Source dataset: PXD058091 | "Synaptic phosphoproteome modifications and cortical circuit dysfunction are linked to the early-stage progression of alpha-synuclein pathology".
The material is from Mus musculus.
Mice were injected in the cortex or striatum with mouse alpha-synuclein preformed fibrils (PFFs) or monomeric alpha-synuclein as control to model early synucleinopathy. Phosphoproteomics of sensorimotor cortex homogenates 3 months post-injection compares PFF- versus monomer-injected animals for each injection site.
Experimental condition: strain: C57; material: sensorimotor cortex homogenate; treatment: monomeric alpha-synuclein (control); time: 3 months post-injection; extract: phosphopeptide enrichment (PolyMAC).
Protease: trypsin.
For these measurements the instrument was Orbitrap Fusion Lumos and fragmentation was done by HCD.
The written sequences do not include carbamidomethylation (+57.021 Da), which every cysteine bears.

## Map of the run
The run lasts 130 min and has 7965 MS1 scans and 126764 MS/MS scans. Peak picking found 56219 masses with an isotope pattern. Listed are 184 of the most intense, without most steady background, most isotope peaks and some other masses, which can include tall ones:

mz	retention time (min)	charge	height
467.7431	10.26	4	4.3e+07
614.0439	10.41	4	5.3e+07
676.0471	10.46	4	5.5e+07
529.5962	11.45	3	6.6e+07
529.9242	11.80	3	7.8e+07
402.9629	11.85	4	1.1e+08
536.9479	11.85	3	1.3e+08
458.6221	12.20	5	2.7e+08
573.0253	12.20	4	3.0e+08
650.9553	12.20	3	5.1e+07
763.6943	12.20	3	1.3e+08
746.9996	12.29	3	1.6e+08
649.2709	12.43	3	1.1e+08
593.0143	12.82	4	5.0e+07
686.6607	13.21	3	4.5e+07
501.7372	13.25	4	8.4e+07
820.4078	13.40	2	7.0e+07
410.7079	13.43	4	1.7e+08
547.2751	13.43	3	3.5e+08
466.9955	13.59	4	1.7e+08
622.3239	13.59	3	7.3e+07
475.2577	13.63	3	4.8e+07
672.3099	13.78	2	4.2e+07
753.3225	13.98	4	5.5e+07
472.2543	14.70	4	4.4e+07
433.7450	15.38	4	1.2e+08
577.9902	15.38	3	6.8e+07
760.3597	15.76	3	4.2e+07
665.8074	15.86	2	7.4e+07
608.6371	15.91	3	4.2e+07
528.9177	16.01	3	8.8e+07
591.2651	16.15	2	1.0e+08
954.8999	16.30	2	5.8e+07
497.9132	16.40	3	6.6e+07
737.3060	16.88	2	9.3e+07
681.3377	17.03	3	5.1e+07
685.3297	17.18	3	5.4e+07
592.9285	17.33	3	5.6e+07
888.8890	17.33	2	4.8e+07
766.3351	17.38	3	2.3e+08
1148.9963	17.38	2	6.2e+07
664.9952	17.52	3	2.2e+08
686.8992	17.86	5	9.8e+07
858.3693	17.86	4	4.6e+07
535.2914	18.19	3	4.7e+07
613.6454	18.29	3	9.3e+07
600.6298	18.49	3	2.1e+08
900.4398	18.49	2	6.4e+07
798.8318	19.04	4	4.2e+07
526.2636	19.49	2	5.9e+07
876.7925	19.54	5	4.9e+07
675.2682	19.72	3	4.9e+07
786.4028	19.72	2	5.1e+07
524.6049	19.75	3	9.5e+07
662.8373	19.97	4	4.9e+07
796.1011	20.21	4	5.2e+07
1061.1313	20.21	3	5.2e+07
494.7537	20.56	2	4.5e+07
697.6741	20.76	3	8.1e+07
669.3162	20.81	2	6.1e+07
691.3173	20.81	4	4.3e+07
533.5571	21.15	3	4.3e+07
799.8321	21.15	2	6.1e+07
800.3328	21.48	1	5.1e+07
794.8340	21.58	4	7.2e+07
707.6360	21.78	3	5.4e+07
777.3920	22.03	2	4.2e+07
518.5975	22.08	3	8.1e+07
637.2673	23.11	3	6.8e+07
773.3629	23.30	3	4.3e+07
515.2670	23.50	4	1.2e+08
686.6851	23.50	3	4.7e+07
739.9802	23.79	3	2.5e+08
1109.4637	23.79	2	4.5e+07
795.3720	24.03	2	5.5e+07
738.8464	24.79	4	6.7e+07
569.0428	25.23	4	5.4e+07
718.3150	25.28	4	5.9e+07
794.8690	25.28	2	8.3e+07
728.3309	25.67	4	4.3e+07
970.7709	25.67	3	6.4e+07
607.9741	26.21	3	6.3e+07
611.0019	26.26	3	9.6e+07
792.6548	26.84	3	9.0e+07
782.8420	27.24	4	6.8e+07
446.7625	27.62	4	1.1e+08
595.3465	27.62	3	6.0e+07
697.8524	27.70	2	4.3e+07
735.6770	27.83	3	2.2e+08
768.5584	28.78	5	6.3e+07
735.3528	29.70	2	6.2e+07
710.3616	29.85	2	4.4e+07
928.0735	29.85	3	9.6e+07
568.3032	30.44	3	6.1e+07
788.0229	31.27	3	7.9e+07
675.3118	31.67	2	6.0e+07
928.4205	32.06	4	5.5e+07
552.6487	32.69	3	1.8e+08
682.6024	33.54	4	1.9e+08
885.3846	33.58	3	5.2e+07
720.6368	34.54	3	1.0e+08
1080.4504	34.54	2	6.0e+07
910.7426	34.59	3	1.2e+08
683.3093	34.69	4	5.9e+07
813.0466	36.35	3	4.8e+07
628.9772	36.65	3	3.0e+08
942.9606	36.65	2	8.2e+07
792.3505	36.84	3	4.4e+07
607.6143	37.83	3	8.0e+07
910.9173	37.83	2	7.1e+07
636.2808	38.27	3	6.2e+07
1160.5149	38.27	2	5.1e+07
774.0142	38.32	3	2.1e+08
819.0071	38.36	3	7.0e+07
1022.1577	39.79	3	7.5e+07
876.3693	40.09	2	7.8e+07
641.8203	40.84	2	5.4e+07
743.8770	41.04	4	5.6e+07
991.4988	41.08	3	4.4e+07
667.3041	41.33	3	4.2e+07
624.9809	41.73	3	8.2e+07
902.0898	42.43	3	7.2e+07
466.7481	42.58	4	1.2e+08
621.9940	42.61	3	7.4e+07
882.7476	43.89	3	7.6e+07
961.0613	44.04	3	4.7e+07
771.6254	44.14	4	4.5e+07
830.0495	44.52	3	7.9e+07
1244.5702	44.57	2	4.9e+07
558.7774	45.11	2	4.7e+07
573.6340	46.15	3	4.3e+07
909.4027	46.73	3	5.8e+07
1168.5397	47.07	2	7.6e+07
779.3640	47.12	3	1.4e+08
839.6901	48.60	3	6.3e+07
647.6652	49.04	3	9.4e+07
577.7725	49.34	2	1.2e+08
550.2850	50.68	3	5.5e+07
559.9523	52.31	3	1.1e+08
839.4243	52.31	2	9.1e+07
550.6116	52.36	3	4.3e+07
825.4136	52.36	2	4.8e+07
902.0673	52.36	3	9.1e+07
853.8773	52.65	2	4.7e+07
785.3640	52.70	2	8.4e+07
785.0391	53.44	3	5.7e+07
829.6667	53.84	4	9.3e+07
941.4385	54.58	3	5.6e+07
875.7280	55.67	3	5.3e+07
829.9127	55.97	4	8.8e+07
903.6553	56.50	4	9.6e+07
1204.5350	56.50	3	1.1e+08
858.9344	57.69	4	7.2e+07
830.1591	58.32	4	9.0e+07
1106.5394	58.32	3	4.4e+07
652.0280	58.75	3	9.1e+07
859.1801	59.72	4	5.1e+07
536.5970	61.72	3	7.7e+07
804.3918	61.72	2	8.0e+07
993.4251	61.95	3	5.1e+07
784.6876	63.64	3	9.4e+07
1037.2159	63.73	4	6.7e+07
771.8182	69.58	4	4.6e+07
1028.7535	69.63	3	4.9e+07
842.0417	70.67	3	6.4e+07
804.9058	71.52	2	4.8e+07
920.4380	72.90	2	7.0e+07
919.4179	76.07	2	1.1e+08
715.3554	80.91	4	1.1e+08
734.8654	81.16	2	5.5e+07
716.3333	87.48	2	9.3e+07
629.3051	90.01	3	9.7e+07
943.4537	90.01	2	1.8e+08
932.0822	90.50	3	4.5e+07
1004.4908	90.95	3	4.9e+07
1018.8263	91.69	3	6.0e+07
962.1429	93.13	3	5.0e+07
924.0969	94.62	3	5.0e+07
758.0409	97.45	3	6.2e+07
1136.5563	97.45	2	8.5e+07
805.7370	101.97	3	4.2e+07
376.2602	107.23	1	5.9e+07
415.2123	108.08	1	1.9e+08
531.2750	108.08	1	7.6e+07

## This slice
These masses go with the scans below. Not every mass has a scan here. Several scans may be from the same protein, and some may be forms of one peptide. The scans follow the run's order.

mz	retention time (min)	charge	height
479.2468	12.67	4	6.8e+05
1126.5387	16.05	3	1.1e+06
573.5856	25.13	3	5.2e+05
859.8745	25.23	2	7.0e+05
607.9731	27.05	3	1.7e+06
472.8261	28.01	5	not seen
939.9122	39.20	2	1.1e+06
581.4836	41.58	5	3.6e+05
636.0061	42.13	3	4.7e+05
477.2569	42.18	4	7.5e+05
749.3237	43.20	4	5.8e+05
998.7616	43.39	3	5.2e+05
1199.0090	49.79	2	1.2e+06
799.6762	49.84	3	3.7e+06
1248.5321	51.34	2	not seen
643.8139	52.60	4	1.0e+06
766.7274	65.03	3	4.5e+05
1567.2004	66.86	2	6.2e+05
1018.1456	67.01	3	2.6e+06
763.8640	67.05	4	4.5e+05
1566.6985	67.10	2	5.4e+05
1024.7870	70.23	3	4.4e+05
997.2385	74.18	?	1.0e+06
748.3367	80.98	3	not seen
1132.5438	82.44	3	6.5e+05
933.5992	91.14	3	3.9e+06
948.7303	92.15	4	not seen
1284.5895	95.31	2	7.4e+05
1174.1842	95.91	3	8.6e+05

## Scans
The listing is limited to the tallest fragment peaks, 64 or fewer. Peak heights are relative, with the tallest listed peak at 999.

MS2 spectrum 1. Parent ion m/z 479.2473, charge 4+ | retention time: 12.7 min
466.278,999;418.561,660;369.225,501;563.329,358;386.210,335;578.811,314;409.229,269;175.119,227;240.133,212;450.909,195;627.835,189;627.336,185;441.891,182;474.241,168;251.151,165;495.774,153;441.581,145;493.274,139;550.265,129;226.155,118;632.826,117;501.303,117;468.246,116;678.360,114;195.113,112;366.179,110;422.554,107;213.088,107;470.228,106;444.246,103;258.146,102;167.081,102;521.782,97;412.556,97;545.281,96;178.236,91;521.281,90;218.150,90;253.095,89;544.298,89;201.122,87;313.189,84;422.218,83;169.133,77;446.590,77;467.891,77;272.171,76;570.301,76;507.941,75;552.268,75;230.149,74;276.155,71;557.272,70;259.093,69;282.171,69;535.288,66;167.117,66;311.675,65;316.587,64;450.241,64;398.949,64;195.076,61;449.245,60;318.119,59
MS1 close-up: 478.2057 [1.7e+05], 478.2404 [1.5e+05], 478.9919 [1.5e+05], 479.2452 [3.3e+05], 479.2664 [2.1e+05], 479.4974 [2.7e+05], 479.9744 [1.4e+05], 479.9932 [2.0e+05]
Plausible peptides:
- YRTEKPSKS[Phospho]PPPPPPR	0.95
Source protein: SRC kinase signaling inhibitor 1 (Srcin1, Q9QWI6)
Labelled peaks:
175.12: y1
272.17: y2
282.17: y5(2+)
313.19: int KPS
369.23: y3
449.25: y4-17
466.28: y4
495.77: b8(2+)
550.27: b4
563.33: y5
578.81: b10-98(2+)
627.34: b11-98(2+)
627.84: b11-98(2+) M+1
678.36: b5

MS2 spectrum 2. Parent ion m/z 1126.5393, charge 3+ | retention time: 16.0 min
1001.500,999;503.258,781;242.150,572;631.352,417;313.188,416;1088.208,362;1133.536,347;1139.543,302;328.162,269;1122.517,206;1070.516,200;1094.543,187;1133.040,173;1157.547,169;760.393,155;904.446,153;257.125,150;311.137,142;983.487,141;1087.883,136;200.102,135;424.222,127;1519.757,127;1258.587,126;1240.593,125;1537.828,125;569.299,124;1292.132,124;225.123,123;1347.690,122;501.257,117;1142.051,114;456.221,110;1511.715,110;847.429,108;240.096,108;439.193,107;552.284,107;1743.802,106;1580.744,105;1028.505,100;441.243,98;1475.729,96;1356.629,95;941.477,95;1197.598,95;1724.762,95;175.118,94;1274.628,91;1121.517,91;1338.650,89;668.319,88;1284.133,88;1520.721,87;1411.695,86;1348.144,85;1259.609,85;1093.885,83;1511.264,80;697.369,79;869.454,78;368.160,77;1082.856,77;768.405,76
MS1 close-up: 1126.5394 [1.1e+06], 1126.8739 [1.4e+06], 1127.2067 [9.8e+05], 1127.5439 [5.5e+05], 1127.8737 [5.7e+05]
Plausible peptides:
- IQAQQQATKPSKEVSGPNETSS[Phospho]PGSEKPSGSR	0.98
Source protein: SRC kinase signaling inhibitor 1 (Srcin1, Q9QWI6)
Labelled peaks:
175.12: y1
200.10: int QA
225.12: b2-17
242.15: b2
257.13: int QQ
313.19: b3
328.16: int QAQ
424.22: y8(2+)
441.24: b4
456.22: int QAQQ
501.26: y10(2+)
503.26: y5
552.28: b5-17
569.30: b5
631.35: y6
697.37: b6
760.39: y7
768.41: b7
847.43: y8
869.45: b8
904.45: y9
983.49: y10-18
1001.50: y10
1070.52: y11-98
1093.89: precursor-98(3+)
1142.05: y23-98(2+)
1157.55: y12-98
1258.59: y13-98
1292.13: y26-98(2+)
1519.76: y30-98(2+)
1537.83: b14

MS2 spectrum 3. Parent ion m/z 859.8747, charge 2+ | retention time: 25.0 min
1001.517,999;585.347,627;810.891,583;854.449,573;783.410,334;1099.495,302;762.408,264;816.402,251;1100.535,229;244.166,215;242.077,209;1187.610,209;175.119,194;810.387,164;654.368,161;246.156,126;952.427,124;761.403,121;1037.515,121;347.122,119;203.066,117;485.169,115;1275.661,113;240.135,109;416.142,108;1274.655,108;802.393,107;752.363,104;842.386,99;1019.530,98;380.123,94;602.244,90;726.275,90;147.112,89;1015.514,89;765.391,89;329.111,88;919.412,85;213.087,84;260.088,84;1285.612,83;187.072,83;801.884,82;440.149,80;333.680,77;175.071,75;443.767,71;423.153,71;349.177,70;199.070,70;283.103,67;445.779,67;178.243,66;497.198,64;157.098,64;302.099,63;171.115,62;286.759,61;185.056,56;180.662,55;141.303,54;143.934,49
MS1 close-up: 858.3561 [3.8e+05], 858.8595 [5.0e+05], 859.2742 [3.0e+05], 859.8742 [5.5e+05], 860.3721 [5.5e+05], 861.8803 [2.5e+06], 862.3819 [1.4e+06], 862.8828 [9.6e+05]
Plausible peptides:
- DSGSSSVFAES[Phospho]PGGKAR	0.99
Source protein: SRC kinase signaling inhibitor 1 (Srcin1, Q9QWI6)
Labelled peaks:
175.07: a2
175.12: y1
185.06: b2-18
203.07: b2
242.08: b3-18
246.16: y2
260.09: b3
329.11: b4-18
347.12: b4
416.14: b5-18
585.35: y6
602.24: b7-18
654.37: y7-98
783.41: y8-98
810.89: precursor-98(2+)
854.45: y9-98
952.43: y9
1001.52: y10-98
1099.50: y10
1187.61: y12-98
1274.66: y13-98
1275.66: y13-98 M+1

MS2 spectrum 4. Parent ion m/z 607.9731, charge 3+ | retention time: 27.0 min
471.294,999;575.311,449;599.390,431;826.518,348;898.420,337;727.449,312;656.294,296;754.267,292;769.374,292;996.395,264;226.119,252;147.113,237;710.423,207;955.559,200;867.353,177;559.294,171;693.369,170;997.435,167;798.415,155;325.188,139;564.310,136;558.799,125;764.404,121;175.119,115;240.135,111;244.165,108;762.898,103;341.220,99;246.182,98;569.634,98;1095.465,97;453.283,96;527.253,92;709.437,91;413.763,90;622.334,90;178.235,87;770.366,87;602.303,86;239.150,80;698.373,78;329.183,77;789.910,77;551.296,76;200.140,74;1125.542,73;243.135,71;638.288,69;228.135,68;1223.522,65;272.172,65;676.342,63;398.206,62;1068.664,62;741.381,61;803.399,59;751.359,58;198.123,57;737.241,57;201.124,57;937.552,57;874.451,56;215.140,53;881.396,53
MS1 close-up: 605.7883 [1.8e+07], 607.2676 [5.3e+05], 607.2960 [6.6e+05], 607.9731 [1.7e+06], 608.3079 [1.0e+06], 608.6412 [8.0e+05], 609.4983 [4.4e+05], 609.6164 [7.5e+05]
Plausible peptides:
- KAES[Phospho]EELEVQKPQVK	0.99
Source protein: SRC kinase signaling inhibitor 1 (Srcin1, Q9QWI6)
Labelled peaks:
147.11: y1
198.12: int PQ-28
200.14: b2
215.14: int EL-28
226.12: int PQ
228.14: int VQ
243.14: int EL
246.18: y2
325.19: int PQV
329.18: b3
398.21: b4-98
413.76: y7(2+)
453.28: y4-18
471.29: y4
527.25: b5-98
575.31: precursor-98(3+)
599.39: y5
602.30: precursor-17(3+)
656.29: b6-98
698.37: y12-98(2+)
710.42: y6-17
727.45: y6
737.24: b6-17
754.27: b6
762.90: y13-98(2+)
769.37: b7-98
798.42: y14-98(2+)
826.52: y7
867.35: b7
898.42: b8-98
937.55: y8-18
955.56: y8
996.40: b8
1095.47: b9
1125.54: b10-98
1223.52: b10

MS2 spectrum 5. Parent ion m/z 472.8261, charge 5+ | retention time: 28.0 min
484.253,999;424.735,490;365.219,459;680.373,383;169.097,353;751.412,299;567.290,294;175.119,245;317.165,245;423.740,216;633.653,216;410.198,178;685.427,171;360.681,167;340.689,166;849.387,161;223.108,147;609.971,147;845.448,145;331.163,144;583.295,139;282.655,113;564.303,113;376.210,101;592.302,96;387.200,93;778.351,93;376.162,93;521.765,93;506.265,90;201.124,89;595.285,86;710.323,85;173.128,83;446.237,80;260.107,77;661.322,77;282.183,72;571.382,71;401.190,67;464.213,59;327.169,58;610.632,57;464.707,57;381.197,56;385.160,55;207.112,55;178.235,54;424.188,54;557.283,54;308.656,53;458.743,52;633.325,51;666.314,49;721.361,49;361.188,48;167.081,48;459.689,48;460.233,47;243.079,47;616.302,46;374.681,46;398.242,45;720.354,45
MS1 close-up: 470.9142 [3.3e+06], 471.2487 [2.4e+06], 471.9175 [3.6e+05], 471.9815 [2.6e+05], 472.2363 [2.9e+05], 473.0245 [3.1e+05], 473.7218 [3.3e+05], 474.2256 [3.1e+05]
Plausible peptides:
- LSYAGGRPPSYAGS[Phospho]PVHHAAER	0.85
Source protein: SRC kinase signaling inhibitor 1 (Srcin1, Q9QWI6)
Labelled peaks:
173.13: a2
175.12: y1
201.12: b2
360.68: y6(2+)
446.24: y4
458.74: y8(2+)
521.77: y10-98(2+)
557.28: y11-98(2+)
583.30: y5
666.31: y19(3+)
720.35: y6

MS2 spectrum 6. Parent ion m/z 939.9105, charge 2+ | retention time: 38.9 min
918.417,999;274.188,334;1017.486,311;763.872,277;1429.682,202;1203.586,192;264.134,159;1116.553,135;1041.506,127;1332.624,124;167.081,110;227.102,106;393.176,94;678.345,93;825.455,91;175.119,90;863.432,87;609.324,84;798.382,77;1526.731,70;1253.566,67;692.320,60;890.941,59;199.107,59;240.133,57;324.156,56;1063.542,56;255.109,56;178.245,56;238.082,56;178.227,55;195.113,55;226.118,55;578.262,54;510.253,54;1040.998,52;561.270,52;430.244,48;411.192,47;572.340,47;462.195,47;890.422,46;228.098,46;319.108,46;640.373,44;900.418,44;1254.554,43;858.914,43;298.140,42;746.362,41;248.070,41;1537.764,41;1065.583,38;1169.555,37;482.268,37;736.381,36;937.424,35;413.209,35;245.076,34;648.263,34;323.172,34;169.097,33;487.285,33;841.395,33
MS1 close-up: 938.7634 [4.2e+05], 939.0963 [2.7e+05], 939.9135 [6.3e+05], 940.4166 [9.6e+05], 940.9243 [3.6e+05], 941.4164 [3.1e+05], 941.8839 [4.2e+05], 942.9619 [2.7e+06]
Plausible peptides:
- GQS[Phospho]PPESVVPEESSDVR	0.99
Source protein: Serine/threonine-protein kinase LMTK2 (Lmtk2, Q3TYD6)
Labelled peaks:
175.12: y1
195.11: int PP
199.11: int PE-28
227.10: int PE
255.11: b3-98
274.19: y2
324.16: int PPE
510.25: int PPESV
578.26: b6-98
609.32: int PPESVV
692.32: y6
763.87: y14(2+)
798.38: y15-98(2+)
863.43: b9-98
918.42: y8
1017.49: y9
1116.55: y10
1203.59: y11
1332.62: y12
1429.68: y13
1526.73: y14

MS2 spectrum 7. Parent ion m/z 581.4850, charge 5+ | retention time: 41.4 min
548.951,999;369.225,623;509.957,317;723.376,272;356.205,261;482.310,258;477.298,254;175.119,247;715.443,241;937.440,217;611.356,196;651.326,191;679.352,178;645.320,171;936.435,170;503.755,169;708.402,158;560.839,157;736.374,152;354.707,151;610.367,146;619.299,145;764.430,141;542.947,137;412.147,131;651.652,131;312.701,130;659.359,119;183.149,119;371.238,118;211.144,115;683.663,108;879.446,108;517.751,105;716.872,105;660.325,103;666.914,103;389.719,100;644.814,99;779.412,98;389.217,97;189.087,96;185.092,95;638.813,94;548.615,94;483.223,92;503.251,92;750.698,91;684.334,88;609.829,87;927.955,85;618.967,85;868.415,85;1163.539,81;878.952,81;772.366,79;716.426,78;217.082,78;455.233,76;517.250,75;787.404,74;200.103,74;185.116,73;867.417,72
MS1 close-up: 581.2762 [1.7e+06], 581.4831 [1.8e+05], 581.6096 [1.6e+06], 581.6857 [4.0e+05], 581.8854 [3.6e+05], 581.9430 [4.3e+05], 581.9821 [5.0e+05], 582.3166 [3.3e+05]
Plausible peptides:
- LADVSAPSGGPPPPHS[Phospho]PYSGPPSRGSPVR	0.25
- LADVSAPSGGPPPPHSPYSGPPSRGS[Phospho]PVR	0.15
- LADVSAPSGGPPPPHSPY[Phospho]SGPPSRGSPVR	0.05
Source protein: SRC kinase signaling inhibitor 1 (Srcin1, Q9QWI6), if the peptide is right
Labelled peaks, assuming the first:
175.12: y1
371.24: y3
618.97: y17(3+)
619.30: y17(3+) M+1
683.66: y19(3+)
723.38: b8-18
750.70: y22(3+)
878.95: y17-98(2+)
879.45: y17-98(2+) M+1

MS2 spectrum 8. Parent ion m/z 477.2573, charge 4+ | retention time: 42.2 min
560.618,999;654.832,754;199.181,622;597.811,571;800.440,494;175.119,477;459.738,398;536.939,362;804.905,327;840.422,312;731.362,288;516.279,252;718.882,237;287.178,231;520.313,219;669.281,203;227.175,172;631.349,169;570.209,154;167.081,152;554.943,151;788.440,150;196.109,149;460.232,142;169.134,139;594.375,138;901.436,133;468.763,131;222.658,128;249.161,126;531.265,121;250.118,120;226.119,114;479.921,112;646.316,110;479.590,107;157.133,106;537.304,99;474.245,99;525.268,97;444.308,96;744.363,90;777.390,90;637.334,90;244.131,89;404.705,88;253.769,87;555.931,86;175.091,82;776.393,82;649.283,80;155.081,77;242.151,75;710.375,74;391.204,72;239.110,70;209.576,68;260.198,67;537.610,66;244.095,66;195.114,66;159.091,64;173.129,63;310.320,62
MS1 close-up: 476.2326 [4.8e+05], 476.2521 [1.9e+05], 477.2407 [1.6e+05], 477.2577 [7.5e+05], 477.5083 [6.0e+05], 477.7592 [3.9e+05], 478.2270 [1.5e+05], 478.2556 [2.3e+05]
Plausible peptides:
- ILAGDKNYITEDELRR	0.99
Source protein: Alpha-actinin-1 (Actn1, Q7TPR4)
Labelled peaks:
175.12: y1
199.18: a2
222.66: y3(2+)
227.18: b2
242.15: int LAG
244.10: int AGD
244.13: int DK
287.18: y4(2+)
444.31: y3
459.74: y7(2+)
479.59: y11(3+)
479.92: y11(3+) M+1
516.28: y8(2+)
536.94: y13(3+)
560.62: y14(3+)
597.81: y9(2+)
646.32: y10-17(2+)
654.83: y10(2+)
718.88: y11(2+)
776.39: y12(2+)
804.91: y13(2+)
840.42: y14(2+)
901.44: y7-17

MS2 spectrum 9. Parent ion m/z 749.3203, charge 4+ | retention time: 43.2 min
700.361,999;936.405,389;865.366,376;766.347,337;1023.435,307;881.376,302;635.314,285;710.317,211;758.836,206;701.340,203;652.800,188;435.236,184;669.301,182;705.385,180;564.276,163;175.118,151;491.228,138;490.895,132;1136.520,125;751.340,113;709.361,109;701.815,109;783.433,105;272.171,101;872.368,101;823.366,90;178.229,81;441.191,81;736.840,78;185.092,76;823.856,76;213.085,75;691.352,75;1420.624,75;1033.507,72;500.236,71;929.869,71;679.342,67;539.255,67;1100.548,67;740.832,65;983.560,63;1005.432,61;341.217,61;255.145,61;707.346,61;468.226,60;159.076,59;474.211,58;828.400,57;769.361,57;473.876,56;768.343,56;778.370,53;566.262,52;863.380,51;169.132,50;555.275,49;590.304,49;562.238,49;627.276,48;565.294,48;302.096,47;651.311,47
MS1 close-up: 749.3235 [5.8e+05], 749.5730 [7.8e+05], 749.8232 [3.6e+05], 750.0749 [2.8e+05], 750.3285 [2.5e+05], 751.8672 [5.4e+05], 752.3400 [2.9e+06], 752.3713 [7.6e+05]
Plausible peptides:
- DPGGRGEPDPERSS[Phospho]PPM[Oxidation]LSADDAEYPR	0.80
- DPGGRGEPDPERS[Phospho]SPPM[Oxidation]LSADDAEYPR	0.15
Source protein: SRC kinase signaling inhibitor 1 (Srcin1, Q9QWI6)
Labelled peaks, assuming the first:
159.08: int SA
175.12: y1
185.09: a2
213.09: b2
255.15: y2-17
272.17: y2
302.10: int ADD
435.24: y3
441.19: b9(2+)
564.28: y4
635.31: y5
669.30: b7
710.32: b14-98(2+)
758.84: b15-98(2+)
766.35: b8
865.37: y7
881.38: b9
929.87: b17(2+)
936.41: y8
1005.43: y9-18
1023.44: y9
1136.52: y10

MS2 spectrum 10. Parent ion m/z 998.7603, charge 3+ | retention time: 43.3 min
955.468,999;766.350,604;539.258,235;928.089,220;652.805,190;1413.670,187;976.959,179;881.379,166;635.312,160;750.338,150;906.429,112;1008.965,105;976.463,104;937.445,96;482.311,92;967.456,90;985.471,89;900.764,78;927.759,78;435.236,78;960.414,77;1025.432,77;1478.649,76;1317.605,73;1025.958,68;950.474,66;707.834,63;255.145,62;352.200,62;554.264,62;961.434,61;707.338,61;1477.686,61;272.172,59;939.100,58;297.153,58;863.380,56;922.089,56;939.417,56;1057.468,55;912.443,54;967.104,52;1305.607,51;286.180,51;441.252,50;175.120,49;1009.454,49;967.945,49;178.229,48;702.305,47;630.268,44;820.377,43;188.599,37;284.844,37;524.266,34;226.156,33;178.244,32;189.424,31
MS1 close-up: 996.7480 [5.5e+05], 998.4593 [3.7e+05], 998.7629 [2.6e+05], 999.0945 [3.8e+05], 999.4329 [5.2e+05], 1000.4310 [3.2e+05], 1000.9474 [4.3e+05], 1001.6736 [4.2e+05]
Plausible peptides:
- DPGGRGEPDPERSS[Phospho]PPM[Oxidation]LSADDAEYPR	0.65
- DPGGRGEPDPERS[Phospho]SPPM[Oxidation]LSADDAEYPR	0.15
- DPGGRGEPDPERSSPPM[Oxidation]LS[Phospho]ADDAEYPR	0.10
Source protein: SRC kinase signaling inhibitor 1 (Srcin1, Q9QWI6)
Labelled peaks, assuming the first:
175.12: y1
255.15: y2-17
272.17: y2
435.24: y3
635.31: y5
750.34: y6
766.35: b8
863.38: b9-18
881.38: b9
937.45: b18-98(2+)
960.41: b10-18
1057.47: y18(2+)
1413.67: y13-64
1477.69: y13

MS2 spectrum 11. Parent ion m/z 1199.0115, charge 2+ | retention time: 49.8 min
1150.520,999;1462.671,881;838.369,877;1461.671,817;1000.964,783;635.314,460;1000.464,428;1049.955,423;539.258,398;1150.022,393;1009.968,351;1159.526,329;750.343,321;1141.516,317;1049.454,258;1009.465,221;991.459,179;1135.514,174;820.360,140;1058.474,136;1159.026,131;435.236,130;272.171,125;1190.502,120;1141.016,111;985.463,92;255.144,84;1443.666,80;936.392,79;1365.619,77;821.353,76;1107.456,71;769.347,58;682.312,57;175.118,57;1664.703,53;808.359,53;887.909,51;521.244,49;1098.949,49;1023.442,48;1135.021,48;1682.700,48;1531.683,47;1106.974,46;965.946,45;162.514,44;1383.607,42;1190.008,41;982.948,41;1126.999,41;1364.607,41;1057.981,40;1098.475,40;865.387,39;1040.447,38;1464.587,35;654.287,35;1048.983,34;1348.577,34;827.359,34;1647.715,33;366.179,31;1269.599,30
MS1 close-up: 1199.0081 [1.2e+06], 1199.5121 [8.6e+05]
Plausible peptides:
- SPDPERSS[Phospho]PPMLSADDAEYPR	0.98
Source protein: a variant or close relative of SRC kinase signaling inhibitor 1 (Srcin1, Q9QWI6)
Labelled peaks:
175.12: y1
255.14: y2-17
272.17: y2
435.24: y3
635.31: y5
682.31: b6
750.34: y6
769.35: b7
838.37: b8-98
936.39: y8
1000.46: y18-98(2+)
1000.96: y18-98(2+) M+1
1023.44: y9
1040.45: y18-18(2+)
1049.45: y18(2+)
1049.96: y18(2+) M+1
1057.98: y19-98(2+)
1106.97: y19(2+)
1150.02: precursor-98(2+)
1150.52: precursor-98(2+) M+1
1190.01: precursor-18(2+)
1190.50: precursor-17(2+)
1364.61: y12
1443.67: y13-18
1461.67: y13
1462.67: y13 M+1
1664.70: b16-98

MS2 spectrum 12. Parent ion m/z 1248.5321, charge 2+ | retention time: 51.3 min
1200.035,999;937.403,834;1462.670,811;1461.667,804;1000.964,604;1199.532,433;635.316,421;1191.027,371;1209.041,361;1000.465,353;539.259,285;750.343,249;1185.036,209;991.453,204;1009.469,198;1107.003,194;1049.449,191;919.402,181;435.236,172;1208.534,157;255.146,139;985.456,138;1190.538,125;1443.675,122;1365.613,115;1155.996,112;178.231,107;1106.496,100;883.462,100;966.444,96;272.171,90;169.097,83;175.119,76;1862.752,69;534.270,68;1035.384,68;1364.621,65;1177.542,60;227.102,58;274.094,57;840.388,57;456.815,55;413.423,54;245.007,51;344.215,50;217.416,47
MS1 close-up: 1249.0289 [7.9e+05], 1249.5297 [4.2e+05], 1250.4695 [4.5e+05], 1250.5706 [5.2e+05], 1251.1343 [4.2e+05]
Plausible peptides:
- GEPDPERSS[Phospho]PPMLSADDAEYPR	0.85
Source protein: SRC kinase signaling inhibitor 1 (Srcin1, Q9QWI6)
Labelled peaks:
175.12: y1
227.10: int EP
255.15: y2-17
272.17: y2
435.24: y3
635.32: y5
750.34: y6
937.40: b9-98
1000.47: y18-98(2+)
1000.96: y18-98(2+) M+1
1035.38: b9
1049.45: y18(2+)
1106.50: y20-98(2+)
1107.00: y20-98(2+) M+1
1199.53: precursor-98(2+)
1200.04: precursor-98(2+) M+1
1364.62: y12
1443.68: y13-18
1461.67: y13
1462.67: b14-98

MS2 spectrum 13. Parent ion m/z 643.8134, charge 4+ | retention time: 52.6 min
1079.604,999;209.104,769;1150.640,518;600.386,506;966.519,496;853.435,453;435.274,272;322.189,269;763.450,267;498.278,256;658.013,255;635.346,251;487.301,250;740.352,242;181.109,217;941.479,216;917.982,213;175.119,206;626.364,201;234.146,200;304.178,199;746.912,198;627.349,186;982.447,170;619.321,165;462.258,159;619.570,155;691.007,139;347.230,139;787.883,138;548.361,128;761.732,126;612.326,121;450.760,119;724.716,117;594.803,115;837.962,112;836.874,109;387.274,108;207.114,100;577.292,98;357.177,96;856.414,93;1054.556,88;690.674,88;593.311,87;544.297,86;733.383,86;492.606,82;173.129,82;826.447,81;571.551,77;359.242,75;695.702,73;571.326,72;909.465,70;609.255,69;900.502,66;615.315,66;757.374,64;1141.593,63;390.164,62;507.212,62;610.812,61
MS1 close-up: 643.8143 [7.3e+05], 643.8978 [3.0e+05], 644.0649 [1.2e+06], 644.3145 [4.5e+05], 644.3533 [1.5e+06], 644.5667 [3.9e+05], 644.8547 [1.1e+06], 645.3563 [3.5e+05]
Plausible peptides:
- SSQSLHCLS[Phospho]PRQPNHYLQALR	0.99
Source protein: Copine-6 (Cpne6, Q9Z140)
Labelled peaks:
175.12: y1
359.24: y3
390.16: b4
450.76: y7(2+)
487.30: y4
498.28: y12(3+)
600.39: y5
619.32: precursor-98(4+)
619.57: precursor-98(4+) M+1
690.67: y16(3+)
691.01: y16(3+) M+1
746.91: y12(2+)
757.37: y18(3+)
763.45: y6
787.88: b14-98(2+)
836.87: b14(2+)
837.96: y14-98(2+)
856.41: b15-98(2+)
900.50: y7
917.98: y15-98(2+)
982.45: b9-98
Apparently also in the isolation window: HALIIYDDLSK, charge 2, m/z 644.35; its peaks: b2 209.10, y2 234.15, b3 322.19, y3 347.23, b4 435.27, y4 462.26, b5 548.36, y6 740.35, b7 826.45, y7 853.44, b8 941.48, y8 966.52, b9 1054.56, y9 1079.60, b10 1141.59, y10 1150.64

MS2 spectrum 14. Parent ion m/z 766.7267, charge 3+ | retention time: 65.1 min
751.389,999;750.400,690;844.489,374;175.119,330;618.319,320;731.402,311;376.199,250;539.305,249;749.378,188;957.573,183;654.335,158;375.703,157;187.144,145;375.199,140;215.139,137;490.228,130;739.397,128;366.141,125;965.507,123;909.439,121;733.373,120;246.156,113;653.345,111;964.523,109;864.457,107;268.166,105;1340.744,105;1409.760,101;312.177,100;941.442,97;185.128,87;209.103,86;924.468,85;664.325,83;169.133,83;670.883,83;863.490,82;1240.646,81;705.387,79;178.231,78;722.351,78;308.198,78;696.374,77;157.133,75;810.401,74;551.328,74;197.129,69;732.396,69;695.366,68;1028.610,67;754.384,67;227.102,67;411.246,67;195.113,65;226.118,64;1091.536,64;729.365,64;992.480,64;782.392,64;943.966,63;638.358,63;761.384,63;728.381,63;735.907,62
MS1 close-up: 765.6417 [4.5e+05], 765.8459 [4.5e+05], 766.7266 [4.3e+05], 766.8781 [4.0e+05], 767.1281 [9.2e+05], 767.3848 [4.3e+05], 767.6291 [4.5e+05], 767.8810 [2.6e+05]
Plausible peptides:
- LTMGM[Oxidation]LKS[Phospho]PNTAILIKDEAR	0.65
- LTM[Oxidation]GMLKS[Phospho]PNTAILIKDEAR	0.30
Source protein: SRC kinase signaling inhibitor 1 (Srcin1, Q9QWI6)
Labelled peaks, assuming the first:
175.12: y1
187.14: a2
197.13: b2-18
215.14: b2
246.16: y2
375.20: y3
490.23: y4
618.32: y5
670.88: y12(2+)
705.39: y13-98(2+)
731.40: y6
754.38: y13(2+)
844.49: y7
957.57: y8
1028.61: y9
1340.74: y12
1409.76: y13-98

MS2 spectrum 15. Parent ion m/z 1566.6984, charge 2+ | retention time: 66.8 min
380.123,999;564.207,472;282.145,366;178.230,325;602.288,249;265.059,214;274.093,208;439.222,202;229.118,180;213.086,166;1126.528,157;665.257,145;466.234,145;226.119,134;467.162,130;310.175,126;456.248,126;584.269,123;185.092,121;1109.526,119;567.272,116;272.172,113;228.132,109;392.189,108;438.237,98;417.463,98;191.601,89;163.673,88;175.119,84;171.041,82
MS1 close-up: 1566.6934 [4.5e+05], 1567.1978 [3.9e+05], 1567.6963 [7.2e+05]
Plausible peptides:
- QVVEYYASQGIS[Phospho]PGAPRPSTPAMTPSPS[Phospho]P	0.35
- QVVEYYASQGISPGAPRPST[Phospho]PAMTPSPS[Phospho]P	0.20
- QVVEYYASQGISPGAPRPS[Phospho]TPAMTPSPS[Phospho]P	0.10
- QVVEYYAS[Phospho]QGISPGAPRPSTPAMTPSPS[Phospho]P	0.10
Source protein: Copine-6 (Cpne6, Q9Z140), if the peptide is right
Labelled peaks, assuming the first:
185.09: y2-98
226.12: int PGA
228.13: b2
229.12: int VE
265.06: y2-18
282.15: y3-98
310.18: b3-17
380.12: y3
438.24: b4-18
439.22: b4-17
456.25: b4
466.23: y5-98
467.16: y4
564.21: y5
567.27: y6-98
602.29: b5-17
665.26: y6

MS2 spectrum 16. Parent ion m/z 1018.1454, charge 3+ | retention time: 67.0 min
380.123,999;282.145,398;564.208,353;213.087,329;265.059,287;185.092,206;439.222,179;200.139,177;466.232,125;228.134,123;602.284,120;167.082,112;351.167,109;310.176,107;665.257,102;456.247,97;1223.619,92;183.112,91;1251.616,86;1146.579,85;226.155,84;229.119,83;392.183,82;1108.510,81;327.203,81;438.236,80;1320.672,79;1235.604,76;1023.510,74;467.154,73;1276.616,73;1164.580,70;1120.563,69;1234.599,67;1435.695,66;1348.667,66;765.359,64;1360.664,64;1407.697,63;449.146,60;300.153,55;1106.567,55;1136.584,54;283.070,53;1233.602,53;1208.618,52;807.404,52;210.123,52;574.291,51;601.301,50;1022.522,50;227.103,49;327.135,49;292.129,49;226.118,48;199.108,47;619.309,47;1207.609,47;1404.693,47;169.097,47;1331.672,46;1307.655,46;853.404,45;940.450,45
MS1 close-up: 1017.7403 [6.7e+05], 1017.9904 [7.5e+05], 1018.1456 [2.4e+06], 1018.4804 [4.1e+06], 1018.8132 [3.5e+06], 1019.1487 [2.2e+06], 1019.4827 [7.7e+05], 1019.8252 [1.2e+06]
Plausible peptides:
- QVVEYYASQGISPGAPRPSTPAMTPSPS[Phospho]P	0.90
Source protein: Copine-6 (Cpne6, Q9Z140)
Labelled peaks:
169.10: int AP
185.09: y2-98
199.11: int TP
200.14: a2
210.12: b2-18
226.12: int PGA
228.13: b2
229.12: int VE
265.06: y2-18
282.15: y3-98
283.07: y2
310.18: b3-17
327.14: int YY
327.20: b3
380.12: y3
392.18: int VEY
438.24: b4-18
439.22: b4-17
449.15: y4-18
456.25: b4
466.23: y5-98
467.15: y4
564.21: y5
601.30: b5-18
602.28: b5-17
619.31: b5
665.26: y6
853.40: b7
940.45: b8
1120.56: b22-17(2+)
1307.66: y13-98
1404.69: b13-18

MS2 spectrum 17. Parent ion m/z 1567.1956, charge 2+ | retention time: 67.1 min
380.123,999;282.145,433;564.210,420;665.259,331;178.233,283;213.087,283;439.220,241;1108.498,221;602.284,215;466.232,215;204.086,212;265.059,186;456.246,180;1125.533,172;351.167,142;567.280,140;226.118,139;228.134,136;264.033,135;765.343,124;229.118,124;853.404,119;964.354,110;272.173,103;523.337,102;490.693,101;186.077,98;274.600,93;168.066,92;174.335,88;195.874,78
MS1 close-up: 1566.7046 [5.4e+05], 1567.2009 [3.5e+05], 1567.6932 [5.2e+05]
Plausible peptides:
- QVVEYYASQGIS[Phospho]PGAPRPSTPAMTPSPS[Phospho]P with an M+1 precursor	0.45
- QVVEYYASQGISPGAPRPST[Phospho]PAMTPSPS[Phospho]P with an M+1 precursor	0.30
- QVVEYYASQGISPGAPRPS[Phospho]TPAMTPSPS[Phospho]P with an M+1 precursor	0.10
Source protein: Copine-6 (Cpne6, Q9Z140)
Labelled peaks, assuming the first:
226.12: int PGA
228.13: b2
229.12: int VE
265.06: y2-18
282.15: y3-98
380.12: y3
439.22: b4-17
456.25: b4
466.23: y5-98
564.21: y5
567.28: y6-98
602.28: b5-17
665.26: y6
765.34: b6-17
853.40: b7
1108.50: b10-17
1125.53: b10

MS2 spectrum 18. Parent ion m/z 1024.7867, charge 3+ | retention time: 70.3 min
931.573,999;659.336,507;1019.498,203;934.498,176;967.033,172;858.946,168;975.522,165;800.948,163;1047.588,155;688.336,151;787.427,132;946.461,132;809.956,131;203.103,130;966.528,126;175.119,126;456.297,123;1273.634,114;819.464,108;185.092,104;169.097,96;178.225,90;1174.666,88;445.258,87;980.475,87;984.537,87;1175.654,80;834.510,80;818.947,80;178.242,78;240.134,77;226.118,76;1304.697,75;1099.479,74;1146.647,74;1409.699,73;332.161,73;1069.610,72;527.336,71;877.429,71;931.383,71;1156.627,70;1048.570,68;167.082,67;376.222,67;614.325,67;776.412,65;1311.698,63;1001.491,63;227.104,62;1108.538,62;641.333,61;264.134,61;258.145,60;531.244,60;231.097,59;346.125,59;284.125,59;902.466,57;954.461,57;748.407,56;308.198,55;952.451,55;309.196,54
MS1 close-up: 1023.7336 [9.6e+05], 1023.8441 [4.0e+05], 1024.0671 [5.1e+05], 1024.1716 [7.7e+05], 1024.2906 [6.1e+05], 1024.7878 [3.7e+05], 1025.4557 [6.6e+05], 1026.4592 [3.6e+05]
Plausible peptides:
- TEDGTANAGSDYEFT[Phospho]EGTVIFKPGETQK	0.25
- TEDGTANAGS[Phospho]DYEFTEGTVIFKPGETQK	0.20
- TEDGT[Phospho]ANAGSDYEFTEGTVIFKPGETQK	0.20
- TEDGTANAGSDY[Phospho]EFTEGTVIFKPGETQK	0.10
Source protein: Sodium/calcium exchanger 1 (Q9ET74), if the peptide is right
Labelled peaks, assuming the first:
203.10: a2
231.10: b2
258.15: y2-17
284.13: int PGE
346.13: b3
376.22: y3
641.33: y6-18
659.34: y6
787.43: y7
934.50: y8
1047.59: y9
1146.65: y10

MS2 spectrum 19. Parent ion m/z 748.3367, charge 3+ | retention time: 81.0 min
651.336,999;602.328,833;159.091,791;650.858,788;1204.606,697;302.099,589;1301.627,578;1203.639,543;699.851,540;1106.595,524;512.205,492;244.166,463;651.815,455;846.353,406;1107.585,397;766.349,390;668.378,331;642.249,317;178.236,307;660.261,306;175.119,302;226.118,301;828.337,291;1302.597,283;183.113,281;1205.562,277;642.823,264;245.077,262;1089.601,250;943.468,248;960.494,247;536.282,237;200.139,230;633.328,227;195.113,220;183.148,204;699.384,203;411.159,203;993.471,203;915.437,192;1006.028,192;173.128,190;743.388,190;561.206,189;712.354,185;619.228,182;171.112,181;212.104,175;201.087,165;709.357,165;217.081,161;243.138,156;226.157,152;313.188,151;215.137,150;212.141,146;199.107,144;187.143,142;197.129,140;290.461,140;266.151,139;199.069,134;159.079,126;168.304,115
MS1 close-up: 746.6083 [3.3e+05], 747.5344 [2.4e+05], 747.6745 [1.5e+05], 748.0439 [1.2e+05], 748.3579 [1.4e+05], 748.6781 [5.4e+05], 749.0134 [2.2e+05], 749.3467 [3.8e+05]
Plausible peptides:
- [Gln->pyro-Glu]-QVDEGM[Oxidation]WPPPNNLLNQS[Phospho]PK	0.90
Source protein: SRC kinase signaling inhibitor 1 (Srcin1, Q9QWI6)
Labelled peaks:
159.09: imm. W
183.11: a2
226.16: y2-18
244.17: y2
302.10: int DEG
313.19: y3-98
411.16: y3
512.21: b5
536.28: int PPNNL
602.33: y11-98(2+)
650.86: y12-98(2+)
668.38: y6-98
699.85: y12(2+)
766.35: y6
993.47: y8
1106.60: y10-98
1203.64: y11-98
1301.63: y11

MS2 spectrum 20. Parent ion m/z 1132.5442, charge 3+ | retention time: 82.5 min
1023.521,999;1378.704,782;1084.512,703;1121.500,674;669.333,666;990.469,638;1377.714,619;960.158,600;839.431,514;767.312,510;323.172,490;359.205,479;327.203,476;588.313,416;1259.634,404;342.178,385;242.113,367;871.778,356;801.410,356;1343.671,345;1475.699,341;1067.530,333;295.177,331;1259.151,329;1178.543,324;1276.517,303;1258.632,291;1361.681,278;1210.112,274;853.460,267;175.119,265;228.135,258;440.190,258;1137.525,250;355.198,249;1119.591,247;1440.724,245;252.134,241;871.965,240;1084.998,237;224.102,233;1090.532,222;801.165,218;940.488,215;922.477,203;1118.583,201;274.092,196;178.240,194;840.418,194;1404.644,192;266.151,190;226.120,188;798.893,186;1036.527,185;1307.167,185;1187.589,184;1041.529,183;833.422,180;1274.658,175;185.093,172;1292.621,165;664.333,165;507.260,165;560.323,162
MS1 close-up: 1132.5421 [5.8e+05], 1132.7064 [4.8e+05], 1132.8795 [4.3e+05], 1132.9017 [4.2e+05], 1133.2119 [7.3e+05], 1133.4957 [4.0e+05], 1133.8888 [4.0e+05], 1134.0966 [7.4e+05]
Plausible peptides:
- LNNLS[Phospho]PASHLASSSPPPGLPSGLPSGLPSGS[Phospho]PSR	0.30
- LNNLSPASHLASSS[Phospho]PPPGLPSGLPSGLPSGS[Phospho]PSR	0.20
- LNNLSPASHLAS[Phospho]SSPPPGLPSGLPSGLPSGS[Phospho]PSR	0.10
- LNNLSPASHLASS[Phospho]SPPPGLPSGLPSGLPSGS[Phospho]PSR	0.05
Source protein: SRC kinase signaling inhibitor 1 (Srcin1, Q9QWI6), if the peptide is right
Labelled peaks, assuming the first:
175.12: y1
224.10: int PSG-18
228.14: b2
242.11: int PSG
252.13: int PPG
342.18: b3
355.20: int GLPS
359.21: y3
669.33: y7-98
767.31: y7
839.43: y9-98
1023.52: y11-98
1090.53: y23-18(2+)
1121.50: y11
1274.66: b13-98
1361.68: b14-98
1377.71: y15-98
1475.70: y15

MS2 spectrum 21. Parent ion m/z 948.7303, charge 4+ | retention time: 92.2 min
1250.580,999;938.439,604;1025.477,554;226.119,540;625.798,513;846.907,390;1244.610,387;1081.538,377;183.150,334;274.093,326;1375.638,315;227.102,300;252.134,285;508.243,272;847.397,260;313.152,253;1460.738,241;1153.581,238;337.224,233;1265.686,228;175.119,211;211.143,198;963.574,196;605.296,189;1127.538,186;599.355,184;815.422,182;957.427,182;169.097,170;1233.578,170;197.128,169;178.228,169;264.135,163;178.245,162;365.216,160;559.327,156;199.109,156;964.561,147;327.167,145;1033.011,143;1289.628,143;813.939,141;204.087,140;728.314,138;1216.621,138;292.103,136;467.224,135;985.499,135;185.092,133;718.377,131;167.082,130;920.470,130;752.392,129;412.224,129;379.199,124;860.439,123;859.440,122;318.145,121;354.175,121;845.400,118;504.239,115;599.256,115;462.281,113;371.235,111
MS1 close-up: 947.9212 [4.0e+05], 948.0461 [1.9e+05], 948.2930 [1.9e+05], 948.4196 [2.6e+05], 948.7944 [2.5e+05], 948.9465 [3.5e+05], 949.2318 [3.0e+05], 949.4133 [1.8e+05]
Plausible peptides:
- GPPLPPPPPLPQSLTAS[Phospho]PPPSPEPLPQSPLETCYR	0.60
- GPPLPPPPPLPQS[Phospho]LTASPPPSPEPLPQSPLETCYR	0.15
- GPPLPPPPPLPQSLT[Phospho]ASPPPSPEPLPQSPLETCYR	0.10
Source protein: N-alpha-acetyltransferase 80 (Naa80, Q9R123)
Labelled peaks, assuming the first:
175.12: y1
252.13: b3
313.15: int PQS
337.22: a4
365.22: b4
379.20: int PPPS
504.24: y8-18(2+)
508.24: int PPSPE
559.33: b6
599.26: y4
599.36: int PPLPPP
605.30: int PPPSPE
625.80: y10(2+)
728.31: y5
938.44: y7
963.57: b10
1025.48: y8
1033.01: y18(2+)
1153.58: y21-98(2+)
1233.58: y10-17
1250.58: y10
1460.74: y12

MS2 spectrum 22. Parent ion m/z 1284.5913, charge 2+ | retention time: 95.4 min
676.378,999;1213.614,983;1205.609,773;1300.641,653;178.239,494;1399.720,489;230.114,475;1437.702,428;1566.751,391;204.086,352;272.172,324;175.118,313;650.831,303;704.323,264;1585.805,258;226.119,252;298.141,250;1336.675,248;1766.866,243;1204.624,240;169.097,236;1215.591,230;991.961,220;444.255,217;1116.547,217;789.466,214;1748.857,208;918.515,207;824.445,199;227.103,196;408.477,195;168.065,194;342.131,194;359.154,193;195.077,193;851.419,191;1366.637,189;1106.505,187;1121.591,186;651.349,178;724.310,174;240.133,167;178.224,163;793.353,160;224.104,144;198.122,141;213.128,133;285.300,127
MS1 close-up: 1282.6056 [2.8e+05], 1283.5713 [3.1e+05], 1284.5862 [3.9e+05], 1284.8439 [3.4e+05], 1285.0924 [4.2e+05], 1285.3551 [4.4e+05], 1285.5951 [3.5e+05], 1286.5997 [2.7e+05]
Plausible peptides:
- LSYAS[Phospho]AESLETMSEAELPLGFSR	0.50
- LS[Phospho]YASAESLETMSEAELPLGFSR	0.30
- LSY[Phospho]ASAESLETMSEAELPLGFSR	0.10
Source protein: SRC kinase signaling inhibitor 1 (Srcin1, Q9QWI6)
Labelled peaks, assuming the first:
175.12: y1
676.38: y6
704.32: b7-98
789.47: y7
918.52: y8
1205.61: y11
1336.68: y12
1437.70: y13
1566.75: y14
1748.86: y16-18
1766.87: y16

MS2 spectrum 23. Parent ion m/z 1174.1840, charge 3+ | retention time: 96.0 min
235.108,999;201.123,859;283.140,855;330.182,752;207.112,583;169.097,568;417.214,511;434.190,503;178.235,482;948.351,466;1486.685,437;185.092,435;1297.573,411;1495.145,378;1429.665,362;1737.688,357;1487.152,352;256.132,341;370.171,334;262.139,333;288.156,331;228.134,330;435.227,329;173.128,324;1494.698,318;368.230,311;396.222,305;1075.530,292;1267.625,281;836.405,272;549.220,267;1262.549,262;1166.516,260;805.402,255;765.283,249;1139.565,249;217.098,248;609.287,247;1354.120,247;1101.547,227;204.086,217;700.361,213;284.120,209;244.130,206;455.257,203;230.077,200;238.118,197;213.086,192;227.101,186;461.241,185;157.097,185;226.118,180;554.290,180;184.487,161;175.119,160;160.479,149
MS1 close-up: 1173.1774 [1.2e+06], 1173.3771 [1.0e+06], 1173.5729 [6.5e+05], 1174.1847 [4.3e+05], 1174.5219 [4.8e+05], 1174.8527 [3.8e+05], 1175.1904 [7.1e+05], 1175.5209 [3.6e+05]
Plausible peptides:
- FSISPANIASFSLTHLTDSDIEQGGS[Phospho]SEDGDKD	0.70
- FSISPANIASFSLTHLTDSDIEQGGSS[Phospho]EDGDKD	0.20
Source protein: Serine/threonine-protein kinase LMTK2 (Lmtk2, Q3TYD6)
Labelled peaks, assuming the first:
207.11: a2
217.10: b2-18
235.11: b2
238.12: int SPA-18
244.13: y2-18
256.13: int SPA
262.14: y2
283.14: int PAN
288.16: int SIS
330.18: b3-18
417.21: b4-18
434.19: y4
435.23: b4
549.22: y5
765.28: y7
948.35: y10-98
1486.69: b28(2+)
1494.70: y29-98(2+)
1495.15: y28(2+)

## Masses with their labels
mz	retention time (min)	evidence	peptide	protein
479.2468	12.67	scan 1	YRTEKPSKS[Phospho]PPPPPPR	Srcin1
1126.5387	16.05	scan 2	IQAQQQATKPSKEVSGPNETSS[Phospho]PGSEKPSGSR	Srcin1
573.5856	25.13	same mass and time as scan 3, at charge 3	DSGSSSVFAES[Phospho]PGGKAR	Srcin1
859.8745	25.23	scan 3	DSGSSSVFAES[Phospho]PGGKAR	Srcin1
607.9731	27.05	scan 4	KAES[Phospho]EELEVQKPQVK	Srcin1
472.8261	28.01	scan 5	LSYAGGRPPSYAGS[Phospho]PVHHAAER	Srcin1
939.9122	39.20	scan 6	GQS[Phospho]PPESVVPEESSDVR	Lmtk2
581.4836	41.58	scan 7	LADVSAPSGGPPPPHS[Phospho]PYSGPPSRGSPVR (only a guess)	Srcin1, if the peptide is right
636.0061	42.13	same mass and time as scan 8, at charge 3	ILAGDKNYITEDELRR	Actn1
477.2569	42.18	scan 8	ILAGDKNYITEDELRR	Actn1
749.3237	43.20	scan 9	DPGGRGEPDPERSS[Phospho]PPM[Oxidation]LSADDAEYPR (site uncertain)	Srcin1
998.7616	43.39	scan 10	DPGGRGEPDPERSS[Phospho]PPM[Oxidation]LSADDAEYPR (site uncertain)	Srcin1
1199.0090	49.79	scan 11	SPDPERSS[Phospho]PPMLSADDAEYPR	a variant or close relative of Srcin1
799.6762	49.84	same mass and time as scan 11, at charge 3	SPDPERSS[Phospho]PPMLSADDAEYPR	a variant or close relative of Srcin1
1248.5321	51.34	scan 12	GEPDPERSS[Phospho]PPMLSADDAEYPR	Srcin1
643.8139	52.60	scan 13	SSQSLHCLS[Phospho]PRQPNHYLQALR	Cpne6
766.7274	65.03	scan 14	LTMGM[Oxidation]LKS[Phospho]PNTAILIKDEAR (site uncertain)	Srcin1
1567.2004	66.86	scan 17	QVVEYYASQGIS[Phospho]PGAPRPSTPAMTPSPS[Phospho]P with an M+1 precursor (site uncertain)	Cpne6
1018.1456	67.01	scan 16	QVVEYYASQGISPGAPRPSTPAMTPSPS[Phospho]P	Cpne6
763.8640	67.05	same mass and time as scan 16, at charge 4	QVVEYYASQGISPGAPRPSTPAMTPSPS[Phospho]P	Cpne6
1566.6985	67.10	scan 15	QVVEYYASQGIS[Phospho]PGAPRPSTPAMTPSPS[Phospho]P (only a guess)	Cpne6, if the peptide is right
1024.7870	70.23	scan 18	TEDGTANAGSDYEFT[Phospho]EGTVIFKPGETQK (only a guess)	Sodium/calcium exchanger 1 (Q9ET74), if the peptide is right
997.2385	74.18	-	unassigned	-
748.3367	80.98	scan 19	[Gln->pyro-Glu]-QVDEGM[Oxidation]WPPPNNLLNQS[Phospho]PK	Srcin1
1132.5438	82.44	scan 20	LNNLS[Phospho]PASHLASSSPPPGLPSGLPSGLPSGS[Phospho]PSR (only a guess)	Srcin1, if the peptide is right
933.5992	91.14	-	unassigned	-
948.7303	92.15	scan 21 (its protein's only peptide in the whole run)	GPPLPPPPPLPQSLTAS[Phospho]PPPSPEPLPQSPLETCYR (site uncertain)	Naa80 (rests on one peptide)
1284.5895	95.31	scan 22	LSYAS[Phospho]AESLETMSEAELPLGFSR (site uncertain)	Srcin1
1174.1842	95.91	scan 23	FSISPANIASFSLTHLTDSDIEQGGS[Phospho]SEDGDKD (site uncertain)	Lmtk2

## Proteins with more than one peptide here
- Scans 1, 2, 3, 4, 5, 9, 10, 11, 12, 14, 19 and 22: 11 peptides of SRC kinase signaling inhibitor 1 (Srcin1, Q9QWI6) or of its close relatives. Scans 7 and 20 may belong here too.
- Scans 6 and 23: 2 peptides of Serine/threonine-protein kinase LMTK2 (Lmtk2, Q3TYD6). These scans cover residues 1102-1118 and 1439-1471 of its 1471 residues.
- Scans 13, 16 and 17: 2 peptides of Copine-6 (Cpne6, Q9Z140). These scans cover residues 322-342 and 529-557 of its 557 residues. Scan 15 may belong here too.